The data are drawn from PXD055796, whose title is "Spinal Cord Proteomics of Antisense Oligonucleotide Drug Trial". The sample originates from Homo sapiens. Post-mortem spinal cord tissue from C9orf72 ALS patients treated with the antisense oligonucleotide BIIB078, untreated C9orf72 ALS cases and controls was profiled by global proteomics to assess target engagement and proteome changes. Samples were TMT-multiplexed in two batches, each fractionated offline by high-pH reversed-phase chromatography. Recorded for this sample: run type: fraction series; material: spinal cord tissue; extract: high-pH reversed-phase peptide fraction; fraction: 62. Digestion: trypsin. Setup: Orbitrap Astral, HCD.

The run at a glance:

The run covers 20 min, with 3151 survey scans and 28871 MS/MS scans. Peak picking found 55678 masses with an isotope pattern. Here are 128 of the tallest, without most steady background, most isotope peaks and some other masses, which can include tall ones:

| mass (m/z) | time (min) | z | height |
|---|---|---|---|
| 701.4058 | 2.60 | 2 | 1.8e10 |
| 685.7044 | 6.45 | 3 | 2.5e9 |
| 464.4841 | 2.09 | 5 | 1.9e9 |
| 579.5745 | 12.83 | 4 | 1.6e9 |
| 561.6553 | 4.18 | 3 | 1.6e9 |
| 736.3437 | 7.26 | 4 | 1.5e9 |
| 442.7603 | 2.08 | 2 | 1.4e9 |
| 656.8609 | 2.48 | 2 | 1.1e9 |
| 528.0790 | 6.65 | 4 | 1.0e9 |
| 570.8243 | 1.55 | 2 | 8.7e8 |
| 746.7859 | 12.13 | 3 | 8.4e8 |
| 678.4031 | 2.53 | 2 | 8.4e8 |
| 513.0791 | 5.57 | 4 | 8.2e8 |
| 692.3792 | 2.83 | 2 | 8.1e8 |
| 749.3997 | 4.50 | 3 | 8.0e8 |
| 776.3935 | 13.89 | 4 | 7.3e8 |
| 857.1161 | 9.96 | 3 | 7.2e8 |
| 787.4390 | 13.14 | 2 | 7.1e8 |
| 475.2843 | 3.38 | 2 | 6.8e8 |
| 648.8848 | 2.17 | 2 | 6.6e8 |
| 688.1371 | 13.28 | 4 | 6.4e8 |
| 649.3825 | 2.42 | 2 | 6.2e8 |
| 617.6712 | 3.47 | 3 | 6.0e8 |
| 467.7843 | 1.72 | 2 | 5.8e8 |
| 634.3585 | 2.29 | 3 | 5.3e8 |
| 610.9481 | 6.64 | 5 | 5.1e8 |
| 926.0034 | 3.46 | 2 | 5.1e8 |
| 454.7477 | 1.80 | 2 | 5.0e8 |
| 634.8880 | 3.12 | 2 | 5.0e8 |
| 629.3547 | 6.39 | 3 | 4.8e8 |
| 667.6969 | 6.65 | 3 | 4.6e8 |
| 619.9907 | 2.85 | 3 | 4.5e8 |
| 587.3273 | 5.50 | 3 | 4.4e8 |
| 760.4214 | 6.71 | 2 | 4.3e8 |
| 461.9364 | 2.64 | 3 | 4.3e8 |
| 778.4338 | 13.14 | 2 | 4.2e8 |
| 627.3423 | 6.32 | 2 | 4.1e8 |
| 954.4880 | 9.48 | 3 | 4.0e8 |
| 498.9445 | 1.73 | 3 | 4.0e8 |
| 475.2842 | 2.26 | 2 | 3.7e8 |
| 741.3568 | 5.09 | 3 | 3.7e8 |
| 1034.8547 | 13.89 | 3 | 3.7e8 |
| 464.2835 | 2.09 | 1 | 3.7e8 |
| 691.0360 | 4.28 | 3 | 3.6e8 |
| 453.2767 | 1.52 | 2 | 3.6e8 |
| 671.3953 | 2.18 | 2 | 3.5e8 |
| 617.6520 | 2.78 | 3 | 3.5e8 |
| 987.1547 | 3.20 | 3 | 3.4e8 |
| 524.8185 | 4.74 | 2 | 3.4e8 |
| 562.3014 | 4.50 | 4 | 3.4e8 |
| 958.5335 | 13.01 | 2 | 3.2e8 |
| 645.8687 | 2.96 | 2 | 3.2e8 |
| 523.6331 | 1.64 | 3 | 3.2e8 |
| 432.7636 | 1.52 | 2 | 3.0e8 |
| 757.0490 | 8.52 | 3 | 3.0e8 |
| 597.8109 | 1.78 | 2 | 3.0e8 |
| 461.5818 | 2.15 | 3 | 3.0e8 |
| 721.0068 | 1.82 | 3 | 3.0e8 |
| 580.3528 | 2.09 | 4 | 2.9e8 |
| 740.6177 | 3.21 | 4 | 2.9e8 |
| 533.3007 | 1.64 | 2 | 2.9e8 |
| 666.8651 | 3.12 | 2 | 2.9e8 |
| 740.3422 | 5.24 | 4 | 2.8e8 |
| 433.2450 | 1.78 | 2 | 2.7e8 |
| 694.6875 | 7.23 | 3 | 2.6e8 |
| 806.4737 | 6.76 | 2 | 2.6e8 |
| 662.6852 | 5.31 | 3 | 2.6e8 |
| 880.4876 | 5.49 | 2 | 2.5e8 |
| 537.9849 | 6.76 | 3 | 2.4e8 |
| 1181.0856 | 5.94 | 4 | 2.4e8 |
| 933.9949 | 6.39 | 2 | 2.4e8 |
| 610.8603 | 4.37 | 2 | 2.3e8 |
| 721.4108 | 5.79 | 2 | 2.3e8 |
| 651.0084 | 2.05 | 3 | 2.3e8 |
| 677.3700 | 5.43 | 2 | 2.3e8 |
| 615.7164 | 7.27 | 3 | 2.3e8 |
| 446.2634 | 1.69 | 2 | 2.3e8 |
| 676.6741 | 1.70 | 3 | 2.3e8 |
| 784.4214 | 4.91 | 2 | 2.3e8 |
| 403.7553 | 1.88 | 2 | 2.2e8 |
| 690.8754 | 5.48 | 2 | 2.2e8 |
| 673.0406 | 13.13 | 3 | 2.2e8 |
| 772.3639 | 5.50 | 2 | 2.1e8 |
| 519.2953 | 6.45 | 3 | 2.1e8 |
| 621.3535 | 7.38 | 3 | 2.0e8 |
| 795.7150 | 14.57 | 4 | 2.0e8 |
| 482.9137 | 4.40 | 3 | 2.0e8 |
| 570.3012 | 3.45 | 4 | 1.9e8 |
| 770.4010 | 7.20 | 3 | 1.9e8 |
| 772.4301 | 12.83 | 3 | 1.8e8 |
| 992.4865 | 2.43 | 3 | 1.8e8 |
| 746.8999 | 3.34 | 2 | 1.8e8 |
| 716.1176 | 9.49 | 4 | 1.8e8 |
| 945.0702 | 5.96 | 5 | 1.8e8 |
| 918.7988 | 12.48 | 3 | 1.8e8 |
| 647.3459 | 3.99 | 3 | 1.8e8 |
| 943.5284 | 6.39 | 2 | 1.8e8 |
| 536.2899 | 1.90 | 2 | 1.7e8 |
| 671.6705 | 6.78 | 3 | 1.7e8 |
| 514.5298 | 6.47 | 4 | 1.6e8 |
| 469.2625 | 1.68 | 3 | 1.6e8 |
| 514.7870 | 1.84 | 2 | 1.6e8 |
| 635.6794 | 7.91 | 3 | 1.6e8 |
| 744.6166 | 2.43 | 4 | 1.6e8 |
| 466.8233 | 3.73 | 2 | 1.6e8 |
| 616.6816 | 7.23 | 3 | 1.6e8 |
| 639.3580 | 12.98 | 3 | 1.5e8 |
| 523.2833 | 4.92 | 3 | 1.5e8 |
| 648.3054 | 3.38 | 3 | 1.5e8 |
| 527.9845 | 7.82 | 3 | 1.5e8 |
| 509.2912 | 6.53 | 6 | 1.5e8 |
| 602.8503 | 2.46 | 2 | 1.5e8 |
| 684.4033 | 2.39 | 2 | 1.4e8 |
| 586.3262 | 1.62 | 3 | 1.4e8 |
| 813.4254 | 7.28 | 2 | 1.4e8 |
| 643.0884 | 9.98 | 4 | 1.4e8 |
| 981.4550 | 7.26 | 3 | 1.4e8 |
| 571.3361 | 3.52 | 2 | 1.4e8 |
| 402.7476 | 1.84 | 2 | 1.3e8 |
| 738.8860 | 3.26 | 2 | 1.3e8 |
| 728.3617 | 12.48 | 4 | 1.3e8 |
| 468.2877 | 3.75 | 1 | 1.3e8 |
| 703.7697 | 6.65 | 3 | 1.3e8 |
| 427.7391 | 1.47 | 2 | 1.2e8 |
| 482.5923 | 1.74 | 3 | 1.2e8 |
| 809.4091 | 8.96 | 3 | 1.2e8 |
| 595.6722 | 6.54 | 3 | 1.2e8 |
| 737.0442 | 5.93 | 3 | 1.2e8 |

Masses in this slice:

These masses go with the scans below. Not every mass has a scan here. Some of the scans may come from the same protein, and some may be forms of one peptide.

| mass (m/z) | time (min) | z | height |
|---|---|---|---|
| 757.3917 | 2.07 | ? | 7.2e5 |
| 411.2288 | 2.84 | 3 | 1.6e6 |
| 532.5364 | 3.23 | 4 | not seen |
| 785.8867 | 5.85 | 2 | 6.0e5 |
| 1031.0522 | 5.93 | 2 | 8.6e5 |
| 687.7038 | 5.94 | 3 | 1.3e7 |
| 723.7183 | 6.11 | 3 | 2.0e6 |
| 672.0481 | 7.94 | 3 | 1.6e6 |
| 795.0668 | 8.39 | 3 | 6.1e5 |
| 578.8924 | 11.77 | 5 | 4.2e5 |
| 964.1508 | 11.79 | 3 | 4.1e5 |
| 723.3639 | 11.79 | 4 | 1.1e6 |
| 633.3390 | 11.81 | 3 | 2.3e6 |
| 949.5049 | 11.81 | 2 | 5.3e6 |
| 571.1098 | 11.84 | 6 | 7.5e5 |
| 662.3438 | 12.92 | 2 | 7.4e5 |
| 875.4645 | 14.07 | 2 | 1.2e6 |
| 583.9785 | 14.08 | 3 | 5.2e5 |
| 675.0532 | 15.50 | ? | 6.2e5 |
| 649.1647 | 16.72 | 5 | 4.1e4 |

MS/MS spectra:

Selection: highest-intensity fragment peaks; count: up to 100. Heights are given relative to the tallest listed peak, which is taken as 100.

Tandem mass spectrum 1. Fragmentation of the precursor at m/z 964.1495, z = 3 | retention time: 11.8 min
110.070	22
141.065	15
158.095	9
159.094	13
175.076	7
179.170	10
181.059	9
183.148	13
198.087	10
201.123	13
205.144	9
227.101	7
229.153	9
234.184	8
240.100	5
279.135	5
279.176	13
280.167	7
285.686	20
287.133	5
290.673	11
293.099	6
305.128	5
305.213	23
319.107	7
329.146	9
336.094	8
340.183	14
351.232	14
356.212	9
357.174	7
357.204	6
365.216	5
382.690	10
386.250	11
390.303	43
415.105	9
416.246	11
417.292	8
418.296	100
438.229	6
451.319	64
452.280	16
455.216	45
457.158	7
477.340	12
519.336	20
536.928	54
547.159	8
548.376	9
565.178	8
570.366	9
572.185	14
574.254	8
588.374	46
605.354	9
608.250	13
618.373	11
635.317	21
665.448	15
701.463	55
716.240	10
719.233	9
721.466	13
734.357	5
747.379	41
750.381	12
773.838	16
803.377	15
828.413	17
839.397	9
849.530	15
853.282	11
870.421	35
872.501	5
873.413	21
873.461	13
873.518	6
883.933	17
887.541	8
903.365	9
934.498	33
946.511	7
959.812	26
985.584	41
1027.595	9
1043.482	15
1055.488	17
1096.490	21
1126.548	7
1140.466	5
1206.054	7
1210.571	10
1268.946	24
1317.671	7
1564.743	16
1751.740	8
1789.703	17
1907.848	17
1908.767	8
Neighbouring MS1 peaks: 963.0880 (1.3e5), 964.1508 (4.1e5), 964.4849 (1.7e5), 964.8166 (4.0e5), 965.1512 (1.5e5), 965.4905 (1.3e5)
Peptide candidates: {"(+304.21)-IPLEDIPEDDDEC(+57.02)SAWLHK(+304.21)": 0.90}
Peak assignments: 110.070 (immonium H) | 159.094 (immonium W) | 305.213 (cleaved tag) | 319.107 (internal C(+57.02)SA) | 340.183 (internal PLE) | 351.232 (y3(2+)) | 390.303 (a1) | 418.296 (b1) | 451.319 (y1) | 570.366 (y2-H2O) | 572.185 (internal PEDDD) | 588.374 (y2) | 701.463 (y3) | 872.501 (b5) | 887.541 (y4) | 985.584 (b6) | 1027.595 (y6-H2O) | 1317.671 (y8-NH3) | 1564.743 (y10)

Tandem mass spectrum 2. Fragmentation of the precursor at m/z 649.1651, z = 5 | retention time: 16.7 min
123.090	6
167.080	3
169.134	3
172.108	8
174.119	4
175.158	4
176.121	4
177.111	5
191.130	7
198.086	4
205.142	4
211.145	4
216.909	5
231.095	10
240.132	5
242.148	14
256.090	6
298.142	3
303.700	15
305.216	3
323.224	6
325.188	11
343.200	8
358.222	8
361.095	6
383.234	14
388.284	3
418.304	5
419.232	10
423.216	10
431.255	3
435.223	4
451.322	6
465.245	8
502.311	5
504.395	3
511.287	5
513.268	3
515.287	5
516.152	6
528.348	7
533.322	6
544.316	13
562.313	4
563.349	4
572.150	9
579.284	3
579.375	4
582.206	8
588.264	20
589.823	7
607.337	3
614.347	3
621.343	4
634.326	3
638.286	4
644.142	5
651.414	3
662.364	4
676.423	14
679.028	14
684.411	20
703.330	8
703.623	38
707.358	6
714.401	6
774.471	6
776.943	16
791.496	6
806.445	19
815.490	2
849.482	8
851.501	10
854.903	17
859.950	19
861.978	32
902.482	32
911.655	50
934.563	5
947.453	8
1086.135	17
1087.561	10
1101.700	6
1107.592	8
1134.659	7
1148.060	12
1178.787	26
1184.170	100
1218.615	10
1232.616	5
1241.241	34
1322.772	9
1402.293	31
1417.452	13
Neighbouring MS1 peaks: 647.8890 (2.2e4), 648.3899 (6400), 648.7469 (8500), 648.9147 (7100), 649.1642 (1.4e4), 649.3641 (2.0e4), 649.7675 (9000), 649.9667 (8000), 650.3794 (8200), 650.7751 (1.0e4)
Peptide candidates: {"(+304.21)-C(+57.02)GGQGDLLSGSLGVLVHWALLAGPQK(+304.21)": 0.30}
Peak assignments: 305.216 (cleaved tag) | 451.322 (y1) | 465.245 (b1) | 579.284 (b3) | 579.375 (y2) | 676.423 (y3) | 707.358 (b4) | 1087.561 (b8-H2O) | 1101.700 (y8)

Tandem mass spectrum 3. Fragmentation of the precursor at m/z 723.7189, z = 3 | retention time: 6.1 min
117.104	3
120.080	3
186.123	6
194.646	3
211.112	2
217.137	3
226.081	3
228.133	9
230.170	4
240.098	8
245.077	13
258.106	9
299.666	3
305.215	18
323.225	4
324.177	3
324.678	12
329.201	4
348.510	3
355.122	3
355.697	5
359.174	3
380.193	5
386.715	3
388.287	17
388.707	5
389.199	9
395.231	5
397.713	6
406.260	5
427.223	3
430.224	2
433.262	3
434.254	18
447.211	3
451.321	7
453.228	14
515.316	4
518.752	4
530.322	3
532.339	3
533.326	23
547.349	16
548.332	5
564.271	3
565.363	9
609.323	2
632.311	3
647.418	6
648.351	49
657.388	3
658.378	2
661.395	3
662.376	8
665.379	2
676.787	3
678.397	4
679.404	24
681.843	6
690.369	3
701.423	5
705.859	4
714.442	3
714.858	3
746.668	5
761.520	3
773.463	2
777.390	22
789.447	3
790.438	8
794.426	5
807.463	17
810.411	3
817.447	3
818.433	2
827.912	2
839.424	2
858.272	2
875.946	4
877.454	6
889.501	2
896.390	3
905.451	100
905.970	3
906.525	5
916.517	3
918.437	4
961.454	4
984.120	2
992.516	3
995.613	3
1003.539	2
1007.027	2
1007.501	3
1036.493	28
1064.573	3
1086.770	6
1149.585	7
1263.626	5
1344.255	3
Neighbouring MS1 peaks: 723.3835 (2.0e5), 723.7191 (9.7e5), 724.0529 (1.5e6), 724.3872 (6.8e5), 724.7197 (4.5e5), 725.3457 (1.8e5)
Peptide candidates: {"(+304.21)-EVDEQMLNVQNK(+304.21)N": 0.99}
Peak assignments: 228.133 (internal LN) | 240.098 (internal EQ-H2O) | 245.077 (internal DE) | 258.106 (internal EQ) | 305.215 (cleaved tag) | 359.174 (internal MLN) | 406.260 (a1) | 434.254 (b1) | 515.316 (b2-H2O) | 533.326 (b2) | 547.349 (y2-H2O) | 548.332 (y2-NH3) | 565.363 (y2) | 648.351 (b3) | 661.395 (y3-H2O) | 662.376 (y3-NH3) | 679.404 (y3) | 777.390 (b4) | 789.447 (y4-H2O) | 790.438 (y4-NH3) | 807.463 (y4) | 810.411 (y11-NH3(2+)) | 877.454 (a5) | 889.501 (y5-NH3) | 905.451 (b5) | 906.525 (y5) | 1003.539 (y6-NH3) | 1036.493 (b6) | 1149.585 (b7) | 1263.626 (b8)

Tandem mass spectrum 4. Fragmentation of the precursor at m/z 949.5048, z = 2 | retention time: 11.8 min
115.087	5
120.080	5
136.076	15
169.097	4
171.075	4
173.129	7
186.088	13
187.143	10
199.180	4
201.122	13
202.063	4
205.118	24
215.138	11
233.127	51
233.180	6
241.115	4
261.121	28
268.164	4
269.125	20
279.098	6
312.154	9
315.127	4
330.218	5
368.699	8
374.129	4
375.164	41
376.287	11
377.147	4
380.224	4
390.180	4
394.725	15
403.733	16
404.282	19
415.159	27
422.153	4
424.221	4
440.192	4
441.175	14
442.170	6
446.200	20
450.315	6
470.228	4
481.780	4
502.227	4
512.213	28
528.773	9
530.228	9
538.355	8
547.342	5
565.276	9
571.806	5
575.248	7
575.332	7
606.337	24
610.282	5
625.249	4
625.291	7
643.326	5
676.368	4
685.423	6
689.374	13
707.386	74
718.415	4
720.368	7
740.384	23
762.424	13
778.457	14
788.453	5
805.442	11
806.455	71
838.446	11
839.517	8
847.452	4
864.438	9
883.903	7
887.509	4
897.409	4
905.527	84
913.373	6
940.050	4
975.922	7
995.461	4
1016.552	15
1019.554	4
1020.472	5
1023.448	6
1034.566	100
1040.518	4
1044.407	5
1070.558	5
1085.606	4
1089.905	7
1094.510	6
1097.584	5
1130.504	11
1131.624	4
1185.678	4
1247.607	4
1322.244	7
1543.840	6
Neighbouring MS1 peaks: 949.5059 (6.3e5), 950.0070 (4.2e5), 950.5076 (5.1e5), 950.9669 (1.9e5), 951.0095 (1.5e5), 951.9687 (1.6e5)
Peptide candidates: {"(+304.21)-VSDTVVEPYNATLSV": 0.99}
Peak assignments: 136.076 (immonium Y) | 205.118 (y2) | 375.164 (internal PYN) | 376.287 (a1) | 404.282 (b1) | 446.200 (internal PYNA) | 606.337 (b3) | 689.374 (b4-H2O) | 707.386 (b4) | 778.457 (a5) | 788.453 (b5-H2O) | 806.455 (b5) | 864.438 (y8) | 887.509 (b6-H2O) | 905.527 (b6) | 1016.552 (b7-H2O) | 1034.566 (b7) | 1131.624 (b8)

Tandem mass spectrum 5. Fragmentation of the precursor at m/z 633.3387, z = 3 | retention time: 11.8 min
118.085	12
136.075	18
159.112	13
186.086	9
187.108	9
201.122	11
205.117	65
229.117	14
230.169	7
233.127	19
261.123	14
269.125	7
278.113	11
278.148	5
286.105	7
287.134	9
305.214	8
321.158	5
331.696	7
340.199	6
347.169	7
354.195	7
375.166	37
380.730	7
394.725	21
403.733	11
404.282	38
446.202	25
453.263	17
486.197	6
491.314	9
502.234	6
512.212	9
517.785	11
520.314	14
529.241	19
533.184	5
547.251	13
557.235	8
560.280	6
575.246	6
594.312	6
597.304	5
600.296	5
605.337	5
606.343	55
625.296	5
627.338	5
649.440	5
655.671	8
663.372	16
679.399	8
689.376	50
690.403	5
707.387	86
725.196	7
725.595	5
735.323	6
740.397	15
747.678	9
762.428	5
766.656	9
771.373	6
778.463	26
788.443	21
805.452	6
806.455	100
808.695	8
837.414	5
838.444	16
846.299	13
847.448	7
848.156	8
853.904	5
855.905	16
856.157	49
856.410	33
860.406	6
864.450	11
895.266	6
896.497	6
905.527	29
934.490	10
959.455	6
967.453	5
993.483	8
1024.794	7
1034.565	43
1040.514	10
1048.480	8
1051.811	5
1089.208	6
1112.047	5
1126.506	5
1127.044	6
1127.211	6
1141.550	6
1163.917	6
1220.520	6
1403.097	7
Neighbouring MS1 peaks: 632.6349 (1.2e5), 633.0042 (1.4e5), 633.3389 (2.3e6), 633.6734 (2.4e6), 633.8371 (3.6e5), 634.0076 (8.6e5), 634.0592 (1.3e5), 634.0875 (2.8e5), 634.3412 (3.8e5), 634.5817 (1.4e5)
The same neutral mass as scan 4, in a different charge state and at about the same time. Recurring here: that scan's b1, b3, b4, b5, b6, b7, y2 and y8.
Peptide candidates: {"(+304.21)-VSDTVVEPYNATLSV": 0.99}
Peak assignments: 118.085 (y1) | 136.075 (immonium Y) | 186.086 (internal NA) | 187.108 (y2-H2O) | 201.122 (internal TV) | 205.117 (y2) | 229.117 (internal VE) | 233.127 (internal PY-CO) | 261.123 (internal PY) | 269.125 (internal NAT-H2O) | 278.113 (internal YN) | 287.134 (internal NAT) | 305.214 (cleaved tag) | 375.166 (internal PYN) | 404.282 (b1) | 446.202 (internal PYNA) | 491.314 (b2) | 547.251 (internal PYNAT) | 606.343 (b3) | 627.338 (parent-H2O(3+)) | 689.376 (b4-H2O) | 707.387 (b4) | 778.463 (a5) | 788.443 (b5-H2O) | 806.455 (b5) | 864.450 (y8) | 905.527 (b6) | 993.483 (y9) | 1034.565 (b7)

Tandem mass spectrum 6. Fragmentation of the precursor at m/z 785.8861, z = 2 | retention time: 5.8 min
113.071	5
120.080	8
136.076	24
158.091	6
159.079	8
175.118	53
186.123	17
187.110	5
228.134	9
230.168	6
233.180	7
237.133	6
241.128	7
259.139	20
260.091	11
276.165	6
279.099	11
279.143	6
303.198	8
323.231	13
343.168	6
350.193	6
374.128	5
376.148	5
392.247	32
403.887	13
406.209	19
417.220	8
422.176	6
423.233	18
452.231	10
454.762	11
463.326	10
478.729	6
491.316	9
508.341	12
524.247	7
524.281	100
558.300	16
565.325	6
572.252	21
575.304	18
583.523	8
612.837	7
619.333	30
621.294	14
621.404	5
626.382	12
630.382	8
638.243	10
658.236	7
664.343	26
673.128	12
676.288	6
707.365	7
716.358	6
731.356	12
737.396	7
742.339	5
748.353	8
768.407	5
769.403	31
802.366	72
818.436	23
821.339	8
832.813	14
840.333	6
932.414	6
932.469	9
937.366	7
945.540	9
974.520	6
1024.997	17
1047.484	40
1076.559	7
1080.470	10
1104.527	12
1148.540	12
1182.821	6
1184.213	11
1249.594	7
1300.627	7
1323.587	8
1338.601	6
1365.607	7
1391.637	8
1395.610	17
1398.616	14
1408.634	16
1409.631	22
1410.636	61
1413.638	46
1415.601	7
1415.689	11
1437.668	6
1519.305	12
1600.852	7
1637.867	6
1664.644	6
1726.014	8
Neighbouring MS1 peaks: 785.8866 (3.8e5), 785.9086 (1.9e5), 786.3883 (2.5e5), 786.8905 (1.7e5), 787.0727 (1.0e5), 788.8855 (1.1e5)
Peptide candidates: {"(+304.21)-SVYDYDTFTR": 0.99}
Peak assignments: 120.080 (immonium F) | 136.076 (immonium Y) | 158.091 (y1-NH3) | 175.118 (y1) | 259.139 (y2-NH3) | 276.165 (y2) | 392.247 (b1) | 406.209 (y3-NH3) | 423.233 (y3) | 463.326 (a2) | 491.316 (b2) | 524.281 (y4) | 621.294 (y5-H2O) | 626.382 (a3) | 769.403 (b4) | 802.366 (y6) | 932.469 (b5) | 1047.484 (b6) | 1080.470 (y8) | 1148.540 (b7)

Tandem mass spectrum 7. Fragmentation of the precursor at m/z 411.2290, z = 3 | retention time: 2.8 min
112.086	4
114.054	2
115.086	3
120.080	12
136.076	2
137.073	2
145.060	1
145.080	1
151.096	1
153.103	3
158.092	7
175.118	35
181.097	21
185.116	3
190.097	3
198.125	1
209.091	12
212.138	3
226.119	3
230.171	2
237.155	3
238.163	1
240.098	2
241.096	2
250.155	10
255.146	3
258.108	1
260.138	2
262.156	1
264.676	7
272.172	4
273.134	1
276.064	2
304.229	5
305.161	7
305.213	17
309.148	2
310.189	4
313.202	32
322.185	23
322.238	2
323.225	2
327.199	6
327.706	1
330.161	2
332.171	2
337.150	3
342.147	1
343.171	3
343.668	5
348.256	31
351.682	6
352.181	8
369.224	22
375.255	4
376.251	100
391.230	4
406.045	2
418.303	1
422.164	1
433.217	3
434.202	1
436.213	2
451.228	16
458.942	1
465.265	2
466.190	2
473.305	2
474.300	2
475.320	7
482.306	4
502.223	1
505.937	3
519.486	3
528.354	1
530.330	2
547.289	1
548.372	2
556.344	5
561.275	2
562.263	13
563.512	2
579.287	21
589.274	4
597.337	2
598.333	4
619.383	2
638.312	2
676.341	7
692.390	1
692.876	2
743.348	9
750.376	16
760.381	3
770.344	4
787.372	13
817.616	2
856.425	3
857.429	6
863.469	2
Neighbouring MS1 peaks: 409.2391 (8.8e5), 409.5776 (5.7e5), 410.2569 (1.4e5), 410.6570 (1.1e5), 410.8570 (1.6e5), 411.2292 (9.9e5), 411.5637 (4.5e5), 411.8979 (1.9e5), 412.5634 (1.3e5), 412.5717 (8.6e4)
Peptide candidates: {"(+304.21)-AVC(+57.02)DIPPR": 0.99}
Peak assignments: 112.086 (immonium R-NH3) | 158.092 (y1-NH3) | 175.118 (y1) | 185.116 (y3(2+)) | 255.146 (y2-NH3) | 272.172 (y2) | 305.213 (cleaved tag) | 348.256 (a1) | 369.224 (y3) | 376.251 (b1) | 475.320 (b2) | 482.306 (y4) | 597.337 (y5) | 750.376 (b4) | 856.425 (y7) | 863.469 (b5)

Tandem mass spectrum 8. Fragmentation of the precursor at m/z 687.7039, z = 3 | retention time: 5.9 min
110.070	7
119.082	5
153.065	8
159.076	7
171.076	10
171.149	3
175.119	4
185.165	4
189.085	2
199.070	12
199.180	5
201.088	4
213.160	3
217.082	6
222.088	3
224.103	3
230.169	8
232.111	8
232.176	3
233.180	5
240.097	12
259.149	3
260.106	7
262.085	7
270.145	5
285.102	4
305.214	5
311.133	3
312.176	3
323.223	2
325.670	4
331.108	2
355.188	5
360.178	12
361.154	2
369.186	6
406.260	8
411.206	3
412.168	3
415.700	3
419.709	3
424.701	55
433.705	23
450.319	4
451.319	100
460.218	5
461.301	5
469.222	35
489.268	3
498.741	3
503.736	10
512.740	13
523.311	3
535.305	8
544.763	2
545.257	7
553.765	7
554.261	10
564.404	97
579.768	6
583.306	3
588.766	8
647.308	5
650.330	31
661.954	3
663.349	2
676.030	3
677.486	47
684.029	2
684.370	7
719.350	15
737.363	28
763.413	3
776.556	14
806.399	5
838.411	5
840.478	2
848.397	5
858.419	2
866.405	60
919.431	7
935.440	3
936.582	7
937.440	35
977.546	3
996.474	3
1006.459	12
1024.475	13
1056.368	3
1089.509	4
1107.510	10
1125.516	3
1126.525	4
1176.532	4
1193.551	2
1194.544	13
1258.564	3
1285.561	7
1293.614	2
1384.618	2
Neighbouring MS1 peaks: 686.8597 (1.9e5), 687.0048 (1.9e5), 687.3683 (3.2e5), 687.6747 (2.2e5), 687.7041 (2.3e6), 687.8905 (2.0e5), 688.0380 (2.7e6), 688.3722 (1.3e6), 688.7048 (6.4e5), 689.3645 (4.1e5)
Peptide candidates: {"(+304.21)-TEDSEASTC(+57.02)VIIK(+304.21)": 0.99}
Peak assignments: 159.076 (internal AS) | 171.076 (internal ST-H2O) | 185.165 (internal VI-CO) | 189.085 (internal ST) | 199.070 (internal SE-H2O) | 201.088 (internal EA) | 213.160 (internal VI) | 217.082 (internal SE) | 232.111 (internal C(+57.02)V-CO) | 260.106 (internal C(+57.02)V) | 262.085 (internal TC(+57.02)) | 305.214 (cleaved tag) | 361.154 (internal TC(+57.02)V) | 406.260 (b1) | 451.319 (y1) | 535.305 (b2) | 564.404 (y2) | 650.330 (b3) | 677.486 (y3) | 719.350 (b4-H2O) | 737.363 (b4) | 776.556 (y4) | 838.411 (a5) | 848.397 (b5-H2O) | 866.405 (b5) | 919.431 (b6-H2O) | 936.582 (y5) | 937.440 (b6) | 996.474 (a7) | 1006.459 (b7-H2O) | 1024.475 (b7) | 1107.510 (b8-H2O) | 1125.516 (b8) | 1126.525 (b8 iso1) | 1285.561 (b9) | 1384.618 (b10)

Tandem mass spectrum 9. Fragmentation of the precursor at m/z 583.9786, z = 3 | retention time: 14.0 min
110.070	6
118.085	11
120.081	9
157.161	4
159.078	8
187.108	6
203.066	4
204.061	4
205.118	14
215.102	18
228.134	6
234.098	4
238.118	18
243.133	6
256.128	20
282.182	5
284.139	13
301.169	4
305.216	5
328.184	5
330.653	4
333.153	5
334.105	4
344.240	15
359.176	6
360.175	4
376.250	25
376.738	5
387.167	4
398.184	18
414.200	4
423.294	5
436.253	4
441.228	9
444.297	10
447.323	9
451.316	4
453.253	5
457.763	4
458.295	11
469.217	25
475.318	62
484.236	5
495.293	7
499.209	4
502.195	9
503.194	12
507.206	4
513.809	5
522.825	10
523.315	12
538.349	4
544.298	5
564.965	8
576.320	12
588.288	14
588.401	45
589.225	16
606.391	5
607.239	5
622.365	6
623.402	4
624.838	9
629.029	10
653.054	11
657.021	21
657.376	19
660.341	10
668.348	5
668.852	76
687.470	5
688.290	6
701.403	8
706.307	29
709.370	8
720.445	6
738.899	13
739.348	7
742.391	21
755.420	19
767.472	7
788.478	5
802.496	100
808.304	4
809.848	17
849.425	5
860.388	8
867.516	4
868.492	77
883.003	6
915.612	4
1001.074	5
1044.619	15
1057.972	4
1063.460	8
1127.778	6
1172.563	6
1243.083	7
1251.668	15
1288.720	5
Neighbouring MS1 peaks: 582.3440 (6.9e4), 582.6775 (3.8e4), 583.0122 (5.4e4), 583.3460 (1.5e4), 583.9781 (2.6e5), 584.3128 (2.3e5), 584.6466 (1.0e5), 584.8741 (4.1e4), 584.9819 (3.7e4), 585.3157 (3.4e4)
Peptide candidates: {"(+304.21)-AVLVDLEPGTMDSV": 0.99}
Peak assignments: 118.085 (y1) | 187.108 (y2-H2O) | 205.118 (y2) | 238.118 (internal PGT-H2O) | 256.128 (internal PGT) | 305.216 (cleaved tag) | 328.184 (internal LVD) | 334.105 (internal MDS) | 376.250 (b1) | 387.167 (internal PGTM) | 447.323 (a2) | 475.318 (b2) | 502.195 (internal PGTMD) | 588.401 (b3) | 589.225 (internal PGTMDS) | 687.470 (b4) | 688.290 (y7-H2O) | 706.307 (y7) | 802.496 (b5) | 1044.619 (b7) | 1063.460 (y10)

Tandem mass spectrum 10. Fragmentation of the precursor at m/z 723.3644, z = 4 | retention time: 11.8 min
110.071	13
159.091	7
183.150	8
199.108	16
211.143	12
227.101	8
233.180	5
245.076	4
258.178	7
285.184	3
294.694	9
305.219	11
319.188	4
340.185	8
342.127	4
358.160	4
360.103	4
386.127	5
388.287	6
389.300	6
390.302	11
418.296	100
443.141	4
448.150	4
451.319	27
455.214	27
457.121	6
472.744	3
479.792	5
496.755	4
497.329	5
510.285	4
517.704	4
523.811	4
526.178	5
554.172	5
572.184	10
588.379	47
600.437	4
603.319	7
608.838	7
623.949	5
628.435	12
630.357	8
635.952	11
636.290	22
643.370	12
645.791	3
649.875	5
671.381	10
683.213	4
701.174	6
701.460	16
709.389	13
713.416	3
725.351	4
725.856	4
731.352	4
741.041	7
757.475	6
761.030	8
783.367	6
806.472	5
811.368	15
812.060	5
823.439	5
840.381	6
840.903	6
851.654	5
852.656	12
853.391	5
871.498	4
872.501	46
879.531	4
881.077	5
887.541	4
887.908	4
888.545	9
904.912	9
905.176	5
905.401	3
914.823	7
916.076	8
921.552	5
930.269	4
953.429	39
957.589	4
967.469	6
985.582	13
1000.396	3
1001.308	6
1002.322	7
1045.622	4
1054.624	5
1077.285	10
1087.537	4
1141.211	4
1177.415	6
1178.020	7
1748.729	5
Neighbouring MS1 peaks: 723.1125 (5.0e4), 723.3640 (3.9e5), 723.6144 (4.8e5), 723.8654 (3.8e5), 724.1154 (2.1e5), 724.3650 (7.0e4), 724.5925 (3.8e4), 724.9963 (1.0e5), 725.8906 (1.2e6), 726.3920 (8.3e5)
Same neutral mass as scan 1, in a different charge state and at about the same time. The peaks in common include scan 1's b1, b5, b6, y1, y2, y3 and y4.
Peptide candidates: {"(+304.21)-IPLEDIPEDDDEC(+57.02)SAWLHK(+304.21)": 0.99}
Peak assignments: 110.071 (immonium H) | 159.091 (immonium W) | 183.150 (internal PL-CO) | 199.108 (internal PE-CO) | 211.143 (internal PL) | 227.101 (internal PE) | 245.076 (internal ED) | 294.694 (y2(2+)) | 340.185 (internal PLE) | 342.127 (internal PED) | 358.160 (internal LED) | 360.103 (internal EDD) | 390.302 (a1) | 418.296 (b1) | 448.150 (internal EC(+57.02)SA) | 451.319 (y1) | 455.214 (internal PLED) | 479.792 (y5(2+)) | 572.184 (internal PEDDD) | 588.379 (y2) | 600.437 (a3) | 603.319 (y7(2+)) | 628.435 (b3) | 635.952 (y13(3+)) | 636.290 (y13(3+) iso1) | 701.460 (y3) | 725.351 (y9(2+)) | 725.856 (y9(2+) iso1) | 757.475 (b4) | 840.381 (y11(2+)) | 872.501 (b5) | 887.541 (y4) | 904.912 (y12(2+)) | 953.429 (y13(2+)) | 957.589 (a6) | 985.582 (b6) | 1045.622 (y6)

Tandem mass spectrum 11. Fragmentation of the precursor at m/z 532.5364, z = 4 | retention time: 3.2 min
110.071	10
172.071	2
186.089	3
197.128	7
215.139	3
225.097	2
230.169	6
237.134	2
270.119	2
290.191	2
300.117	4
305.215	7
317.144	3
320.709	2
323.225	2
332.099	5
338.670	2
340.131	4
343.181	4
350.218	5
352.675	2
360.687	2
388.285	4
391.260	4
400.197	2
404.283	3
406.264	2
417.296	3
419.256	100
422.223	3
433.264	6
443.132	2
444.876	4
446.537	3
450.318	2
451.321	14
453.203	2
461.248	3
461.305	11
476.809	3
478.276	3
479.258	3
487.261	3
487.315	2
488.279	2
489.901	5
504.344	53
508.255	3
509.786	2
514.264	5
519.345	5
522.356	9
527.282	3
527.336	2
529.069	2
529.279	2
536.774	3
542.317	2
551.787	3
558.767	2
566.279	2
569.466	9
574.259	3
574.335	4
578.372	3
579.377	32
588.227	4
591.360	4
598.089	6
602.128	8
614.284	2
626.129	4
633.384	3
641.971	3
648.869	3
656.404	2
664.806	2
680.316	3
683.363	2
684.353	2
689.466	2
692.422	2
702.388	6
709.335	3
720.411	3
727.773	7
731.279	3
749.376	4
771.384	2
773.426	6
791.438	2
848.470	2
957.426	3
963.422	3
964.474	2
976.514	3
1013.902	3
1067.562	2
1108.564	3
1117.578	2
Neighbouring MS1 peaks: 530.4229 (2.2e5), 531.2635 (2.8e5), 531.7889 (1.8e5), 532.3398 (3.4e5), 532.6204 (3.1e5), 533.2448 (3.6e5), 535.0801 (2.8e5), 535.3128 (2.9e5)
Peptide candidates: {"EIVHIQAGQC(+57.02)GNQIGAK(+304.21)": 0.50, "EIVHLQAGQC(+57.02)GNQIGAK(+304.21)": 0.50}
Peak assignments (first sequence): 110.071 (immonium H) | 215.139 (a2) | 290.191 (y3(2+)) | 305.215 (cleaved tag) | 451.321 (y1) | 461.248 (b4-H2O) | 479.258 (b4) | 504.344 (y2-H2O) | 522.356 (y2) | 574.335 (b5-H2O) | 579.377 (y3) | 702.388 (b6-H2O) | 709.335 (b13-H2O(2+)) | 720.411 (b6) | 773.426 (b7-H2O) | 791.438 (b7) | 848.470 (b8) | 976.514 (b9)

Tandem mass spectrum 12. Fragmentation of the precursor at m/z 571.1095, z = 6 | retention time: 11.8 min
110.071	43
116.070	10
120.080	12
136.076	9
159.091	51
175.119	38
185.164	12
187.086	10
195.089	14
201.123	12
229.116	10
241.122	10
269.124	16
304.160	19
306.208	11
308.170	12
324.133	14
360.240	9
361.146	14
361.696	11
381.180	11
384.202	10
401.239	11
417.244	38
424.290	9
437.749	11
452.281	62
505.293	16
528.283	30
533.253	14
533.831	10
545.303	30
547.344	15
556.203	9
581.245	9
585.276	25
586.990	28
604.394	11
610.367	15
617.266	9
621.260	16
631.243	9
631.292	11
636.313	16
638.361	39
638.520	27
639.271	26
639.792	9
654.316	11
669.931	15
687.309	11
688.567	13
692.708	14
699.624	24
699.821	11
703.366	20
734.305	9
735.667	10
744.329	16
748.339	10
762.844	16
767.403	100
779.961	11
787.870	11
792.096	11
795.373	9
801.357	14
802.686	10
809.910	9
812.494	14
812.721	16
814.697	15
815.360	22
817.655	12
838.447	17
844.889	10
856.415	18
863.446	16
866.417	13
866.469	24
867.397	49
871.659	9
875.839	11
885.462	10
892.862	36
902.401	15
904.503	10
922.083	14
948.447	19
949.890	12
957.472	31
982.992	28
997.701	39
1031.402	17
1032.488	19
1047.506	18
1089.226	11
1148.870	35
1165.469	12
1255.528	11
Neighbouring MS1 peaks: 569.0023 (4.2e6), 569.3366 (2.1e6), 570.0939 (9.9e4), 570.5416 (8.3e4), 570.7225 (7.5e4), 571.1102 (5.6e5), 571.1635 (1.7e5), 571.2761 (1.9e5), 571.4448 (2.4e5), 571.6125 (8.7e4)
Peptide candidates: {"(+304.21)-FWEVISDEHGIDPTGTYHGDSDLQLER at M+1": 0.99}
Peak assignments: 110.071 (immonium H) | 120.080 (immonium F) | 136.076 (immonium Y) | 159.091 (immonium W) | 175.119 (y1) | 304.160 (y2) | 308.170 (internal HGI) | 417.244 (y3) | 424.290 (a1) | 452.281 (b1) | 528.283 (y4-NH3) | 545.303 (y4) | 585.276 (y10(2+)) | 610.367 (a2) | 638.361 (b2) | 767.403 (b3) | 814.697 (y22(3+)) | 844.889 (y15(2+)) | 866.469 (b4) | 902.401 (y16(2+)) | 957.472 (y8-H2O) | 1032.488 (y9)

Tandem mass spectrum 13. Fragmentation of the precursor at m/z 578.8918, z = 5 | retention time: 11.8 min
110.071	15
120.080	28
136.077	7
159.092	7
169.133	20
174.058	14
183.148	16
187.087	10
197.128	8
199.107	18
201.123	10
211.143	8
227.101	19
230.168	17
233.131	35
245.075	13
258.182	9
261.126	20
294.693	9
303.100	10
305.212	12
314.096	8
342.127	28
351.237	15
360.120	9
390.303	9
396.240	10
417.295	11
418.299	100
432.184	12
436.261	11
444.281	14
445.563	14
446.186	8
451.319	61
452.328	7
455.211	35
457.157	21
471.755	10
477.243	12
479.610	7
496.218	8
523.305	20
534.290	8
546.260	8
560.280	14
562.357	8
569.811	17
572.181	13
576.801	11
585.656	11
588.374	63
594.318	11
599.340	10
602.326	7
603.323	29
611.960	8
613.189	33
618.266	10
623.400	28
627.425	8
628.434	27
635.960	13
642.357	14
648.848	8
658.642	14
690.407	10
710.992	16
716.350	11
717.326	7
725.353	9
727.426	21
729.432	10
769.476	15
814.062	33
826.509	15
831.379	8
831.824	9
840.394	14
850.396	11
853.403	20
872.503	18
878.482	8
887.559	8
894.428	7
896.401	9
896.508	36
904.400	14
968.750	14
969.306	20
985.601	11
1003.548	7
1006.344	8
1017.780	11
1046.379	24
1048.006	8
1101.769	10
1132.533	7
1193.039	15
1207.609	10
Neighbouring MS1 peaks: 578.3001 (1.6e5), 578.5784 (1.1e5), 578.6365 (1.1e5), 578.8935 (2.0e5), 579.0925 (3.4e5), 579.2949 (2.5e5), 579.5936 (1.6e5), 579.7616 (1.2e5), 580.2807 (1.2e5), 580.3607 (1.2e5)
Same neutral mass as scan 1, at another charge and at about the same time. The peaks in common include scan 1's b1, b5, b6, y1, y2, y3(2+) and y4.
Peptide candidates: {"(+304.21)-IPLEDIPEDDDEC(+57.02)SAWLHK(+304.21)": 0.99}
Peak assignments: 110.071 (immonium H) | 159.092 (immonium W) | 294.693 (y2(2+)) | 305.212 (cleaved tag) | 342.127 (internal PED) | 351.237 (y3(2+)) | 390.303 (a1) | 418.299 (b1) | 444.281 (y4(2+)) | 445.563 (y8(3+)) | 451.319 (y1) | 455.211 (internal PLED) | 457.157 (internal PEDD) | 523.305 (y6(2+)) | 572.181 (internal PEDDD) | 588.374 (y2) | 594.318 (y7-H2O(2+)) | 603.323 (y7(2+)) | 628.434 (b3) | 635.960 (y13(3+)) | 716.350 (y9-H2O(2+)) | 725.353 (y9(2+)) | 831.379 (y11-H2O(2+)) | 840.394 (y11(2+)) | 872.503 (b5) | 887.559 (y4) | 896.401 (y12-NH3(2+)) | 985.601 (b6)

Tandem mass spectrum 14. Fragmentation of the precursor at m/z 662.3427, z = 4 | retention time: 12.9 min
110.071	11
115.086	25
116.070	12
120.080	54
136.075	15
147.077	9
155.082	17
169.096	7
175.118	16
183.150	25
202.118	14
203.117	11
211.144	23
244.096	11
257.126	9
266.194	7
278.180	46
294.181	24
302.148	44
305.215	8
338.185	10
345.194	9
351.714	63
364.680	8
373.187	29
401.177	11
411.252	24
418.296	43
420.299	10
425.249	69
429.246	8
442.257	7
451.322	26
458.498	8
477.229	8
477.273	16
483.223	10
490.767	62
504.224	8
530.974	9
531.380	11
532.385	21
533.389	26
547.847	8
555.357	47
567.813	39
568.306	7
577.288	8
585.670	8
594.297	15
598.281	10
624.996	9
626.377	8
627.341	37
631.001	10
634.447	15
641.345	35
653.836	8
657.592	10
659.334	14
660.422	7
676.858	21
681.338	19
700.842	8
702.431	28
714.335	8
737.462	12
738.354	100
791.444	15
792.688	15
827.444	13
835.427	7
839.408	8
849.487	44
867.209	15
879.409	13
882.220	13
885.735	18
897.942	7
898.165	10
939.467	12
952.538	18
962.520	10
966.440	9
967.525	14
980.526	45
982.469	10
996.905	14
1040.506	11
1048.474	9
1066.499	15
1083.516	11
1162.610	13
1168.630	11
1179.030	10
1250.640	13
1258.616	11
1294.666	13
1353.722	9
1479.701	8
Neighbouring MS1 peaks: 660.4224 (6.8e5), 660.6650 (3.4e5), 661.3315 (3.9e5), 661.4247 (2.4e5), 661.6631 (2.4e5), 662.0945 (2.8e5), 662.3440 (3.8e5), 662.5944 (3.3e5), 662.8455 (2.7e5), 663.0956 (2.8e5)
Peptide candidates: {"(+304.21)-LHFFMPGFAPLTSRGSQQYR at M+2": 0.45, "(+304.21)-LHFFMPGFAPLTSRGSQQ(+0.98)YR at M+1": 0.25, "(+304.21)-LHFFMPGFAPLTSRGSQ(+0.98)QYR at M+1": 0.20}
Peak assignments (first sequence): 110.071 (immonium H) | 120.080 (immonium F) | 136.075 (immonium Y) | 155.082 (internal PG) | 169.096 (internal AP) | 175.118 (y1) | 183.150 (internal PL-CO) | 211.144 (internal PL) | 278.180 (b2(2+)) | 302.148 (internal PGF) | 305.215 (cleaved tag) | 338.185 (y2) | 351.714 (b3(2+)) | 373.187 (internal PGFA) | 401.177 (internal GSQQ) | 418.296 (b1) | 425.249 (b4(2+)) | 429.246 (internal FAPL) | 490.767 (b5(2+)) | 555.357 (b2) | 567.813 (b7(2+)) | 594.297 (y4) | 641.345 (b8(2+)) | 657.592 (parent-NH3(4+)) | 676.858 (b9(2+)) | 681.338 (y5) | 702.431 (b3) | 738.354 (y6) | 849.487 (b4) | 952.538 (a5) | 962.520 (b5-H2O) | 980.526 (b5)

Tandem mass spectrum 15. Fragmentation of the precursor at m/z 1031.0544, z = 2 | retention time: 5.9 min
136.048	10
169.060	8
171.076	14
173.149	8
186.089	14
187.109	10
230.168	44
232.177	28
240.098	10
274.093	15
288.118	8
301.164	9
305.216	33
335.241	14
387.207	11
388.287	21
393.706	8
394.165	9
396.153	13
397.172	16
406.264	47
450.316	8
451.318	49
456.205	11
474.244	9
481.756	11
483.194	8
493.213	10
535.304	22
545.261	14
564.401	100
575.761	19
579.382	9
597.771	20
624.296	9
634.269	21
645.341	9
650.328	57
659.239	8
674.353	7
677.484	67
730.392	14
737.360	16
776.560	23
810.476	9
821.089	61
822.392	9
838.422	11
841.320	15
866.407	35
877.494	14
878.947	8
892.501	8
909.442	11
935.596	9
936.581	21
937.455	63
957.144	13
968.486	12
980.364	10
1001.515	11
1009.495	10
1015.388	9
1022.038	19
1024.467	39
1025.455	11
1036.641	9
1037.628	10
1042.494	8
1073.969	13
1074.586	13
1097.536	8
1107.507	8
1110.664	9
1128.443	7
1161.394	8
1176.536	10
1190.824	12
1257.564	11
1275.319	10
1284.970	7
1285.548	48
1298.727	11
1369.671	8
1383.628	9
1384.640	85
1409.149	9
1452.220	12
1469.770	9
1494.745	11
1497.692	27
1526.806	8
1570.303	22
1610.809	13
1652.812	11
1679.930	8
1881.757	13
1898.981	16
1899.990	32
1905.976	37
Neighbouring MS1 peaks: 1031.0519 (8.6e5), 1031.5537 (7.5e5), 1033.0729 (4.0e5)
Same neutral mass as scan 8, in a different charge state and at about the same time. Recurring here: that scan's b7, b9, b10, y1, y2, y3, y4 and y5.
Peptide candidates: {"(+304.21)-TEDSEASTC(+57.02)VIIK(+304.21)": 0.99}
Peak assignments: 288.118 (internal SEA) | 406.264 (b1) | 451.318 (y1) | 535.304 (b2) | 564.401 (y2) | 650.328 (b3) | 677.484 (y3) | 737.360 (b4) | 776.560 (y4) | 866.407 (b5) | 909.442 (a6) | 936.581 (y5) | 937.455 (b6) | 1022.038 (parent-H2O(2+)) | 1024.467 (b7) | 1037.628 (y6) | 1107.507 (b8-H2O) | 1285.548 (b9) | 1384.640 (b10) | 1497.692 (b11) | 1526.806 (y11) | 1610.809 (b12)

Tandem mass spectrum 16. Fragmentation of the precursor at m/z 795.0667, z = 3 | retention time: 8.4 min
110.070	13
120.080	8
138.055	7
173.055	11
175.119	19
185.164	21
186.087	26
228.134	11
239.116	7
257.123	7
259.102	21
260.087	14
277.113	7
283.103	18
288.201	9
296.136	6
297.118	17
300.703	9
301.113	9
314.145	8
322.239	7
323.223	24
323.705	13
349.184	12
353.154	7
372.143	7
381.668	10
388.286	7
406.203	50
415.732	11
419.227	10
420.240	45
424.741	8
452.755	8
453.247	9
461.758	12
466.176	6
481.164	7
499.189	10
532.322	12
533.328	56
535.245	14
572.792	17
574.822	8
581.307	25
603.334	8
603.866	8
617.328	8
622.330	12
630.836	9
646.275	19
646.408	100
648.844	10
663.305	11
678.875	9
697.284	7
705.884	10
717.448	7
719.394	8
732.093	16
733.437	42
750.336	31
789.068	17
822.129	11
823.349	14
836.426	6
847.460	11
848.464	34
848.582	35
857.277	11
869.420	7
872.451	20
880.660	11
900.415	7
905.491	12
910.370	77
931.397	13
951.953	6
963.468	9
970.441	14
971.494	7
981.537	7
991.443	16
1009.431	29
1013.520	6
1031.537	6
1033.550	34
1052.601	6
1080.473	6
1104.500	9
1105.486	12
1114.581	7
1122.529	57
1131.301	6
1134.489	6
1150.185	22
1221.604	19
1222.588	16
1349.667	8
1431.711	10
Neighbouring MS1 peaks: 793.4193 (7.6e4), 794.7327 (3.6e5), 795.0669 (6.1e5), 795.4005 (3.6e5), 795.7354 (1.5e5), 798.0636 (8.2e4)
Peptide candidates: {"(+304.21)-DILSN(+0.98)GQQVLVC(+57.02)SQEGSSR at M+1": 0.90}
Peak assignments: 173.055 (internal N(+0.98)G) | 175.119 (y1) | 186.087 (internal GQ) | 228.134 (internal QV) | 257.123 (internal QQ) | 260.087 (internal SN(+0.98)G) | 301.113 (internal N(+0.98)GQ) | 314.145 (internal GQQ) | 349.184 (y3) | 406.203 (y4) | 420.240 (b1) | 533.328 (b2) | 535.245 (y5) | 646.275 (y6-NH3) | 646.408 (b3) | 663.305 (y6) | 733.437 (b4) | 750.336 (y7) | 789.068 (parent-NH3(3+)) | 848.464 (b5) | 905.491 (b6) | 910.370 (y8) | 991.443 (y9-H2O) | 1009.431 (y9) | 1033.550 (b7) | 1104.500 (y10-H2O) | 1105.486 (y10-NH3) | 1122.529 (y10) | 1221.604 (y11) | 1349.667 (y12)

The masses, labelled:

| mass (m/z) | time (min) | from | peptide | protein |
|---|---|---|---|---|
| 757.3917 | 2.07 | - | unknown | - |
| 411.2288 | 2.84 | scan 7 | (+304.21)-AVC(+57.02)DIPPR | TUBB4B (or a close relative) |
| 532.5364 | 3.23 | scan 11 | EIVHIQAGQC(+57.02)GNQIGAK(+304.21) (I or L uncertain) | TUBB4B (or a close relative) |
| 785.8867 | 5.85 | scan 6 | (+304.21)-SVYDYDTFTR | MYOF |
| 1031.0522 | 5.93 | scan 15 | (+304.21)-TEDSEASTC(+57.02)VIIK(+304.21) | PREPL |
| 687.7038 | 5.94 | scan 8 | (+304.21)-TEDSEASTC(+57.02)VIIK(+304.21) | PREPL |
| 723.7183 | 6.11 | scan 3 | (+304.21)-EVDEQMLNVQNK(+304.21)N | TUBB4B (or a close relative) |
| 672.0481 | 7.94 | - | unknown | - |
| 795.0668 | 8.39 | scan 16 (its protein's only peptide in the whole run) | (+304.21)-DILSN(+0.98)GQQVLVC(+57.02)SQEGSSR at M+1 | NAXD (rests on one peptide) |
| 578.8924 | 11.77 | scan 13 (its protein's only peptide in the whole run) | (+304.21)-IPLEDIPEDDDEC(+57.02)SAWLHK(+304.21) | AGPAT4 (rests on one peptide) |
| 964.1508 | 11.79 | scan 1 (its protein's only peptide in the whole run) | (+304.21)-IPLEDIPEDDDEC(+57.02)SAWLHK(+304.21) | AGPAT4 (rests on one peptide) |
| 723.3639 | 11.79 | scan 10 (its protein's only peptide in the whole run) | (+304.21)-IPLEDIPEDDDEC(+57.02)SAWLHK(+304.21) | AGPAT4 (rests on one peptide) |
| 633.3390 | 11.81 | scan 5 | (+304.21)-VSDTVVEPYNATLSV | TUBB4B (or a close relative) |
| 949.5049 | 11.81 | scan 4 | (+304.21)-VSDTVVEPYNATLSV | TUBB4B (or a close relative) |
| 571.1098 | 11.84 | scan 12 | (+304.21)-FWEVISDEHGIDPTGTYHGDSDLQLER at M+1 | TUBB4B (or a close relative) |
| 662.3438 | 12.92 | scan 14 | (+304.21)-LHFFMPGFAPLTSRGSQQYR at M+2 (uncertain) | TUBB4B (or a close relative) |
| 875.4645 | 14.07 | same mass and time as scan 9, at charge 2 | (+304.21)-AVLVDLEPGTMDSV | TUBB4B (or a close relative) |
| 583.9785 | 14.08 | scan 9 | (+304.21)-AVLVDLEPGTMDSV | TUBB4B (or a close relative) |
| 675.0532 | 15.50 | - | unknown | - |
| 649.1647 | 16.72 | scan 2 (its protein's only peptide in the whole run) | (+304.21)-C(+57.02)GGQGDLLSGSLGVLVHWALLAGPQK(+304.21) (only a guess) | NAXD, if the peptide is right (rests on one peptide) |

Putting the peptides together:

- Scans 3, 4, 5, 7, 9, 11, 12 and 14: 7 peptides of Tubulin beta-4B chain (TUBB4B, P68371). These scans cover residues 3-46, 63-76, 175-189, 263-282, 325-337 and 352-359 of its 445 residues. Each could also come from a close relative.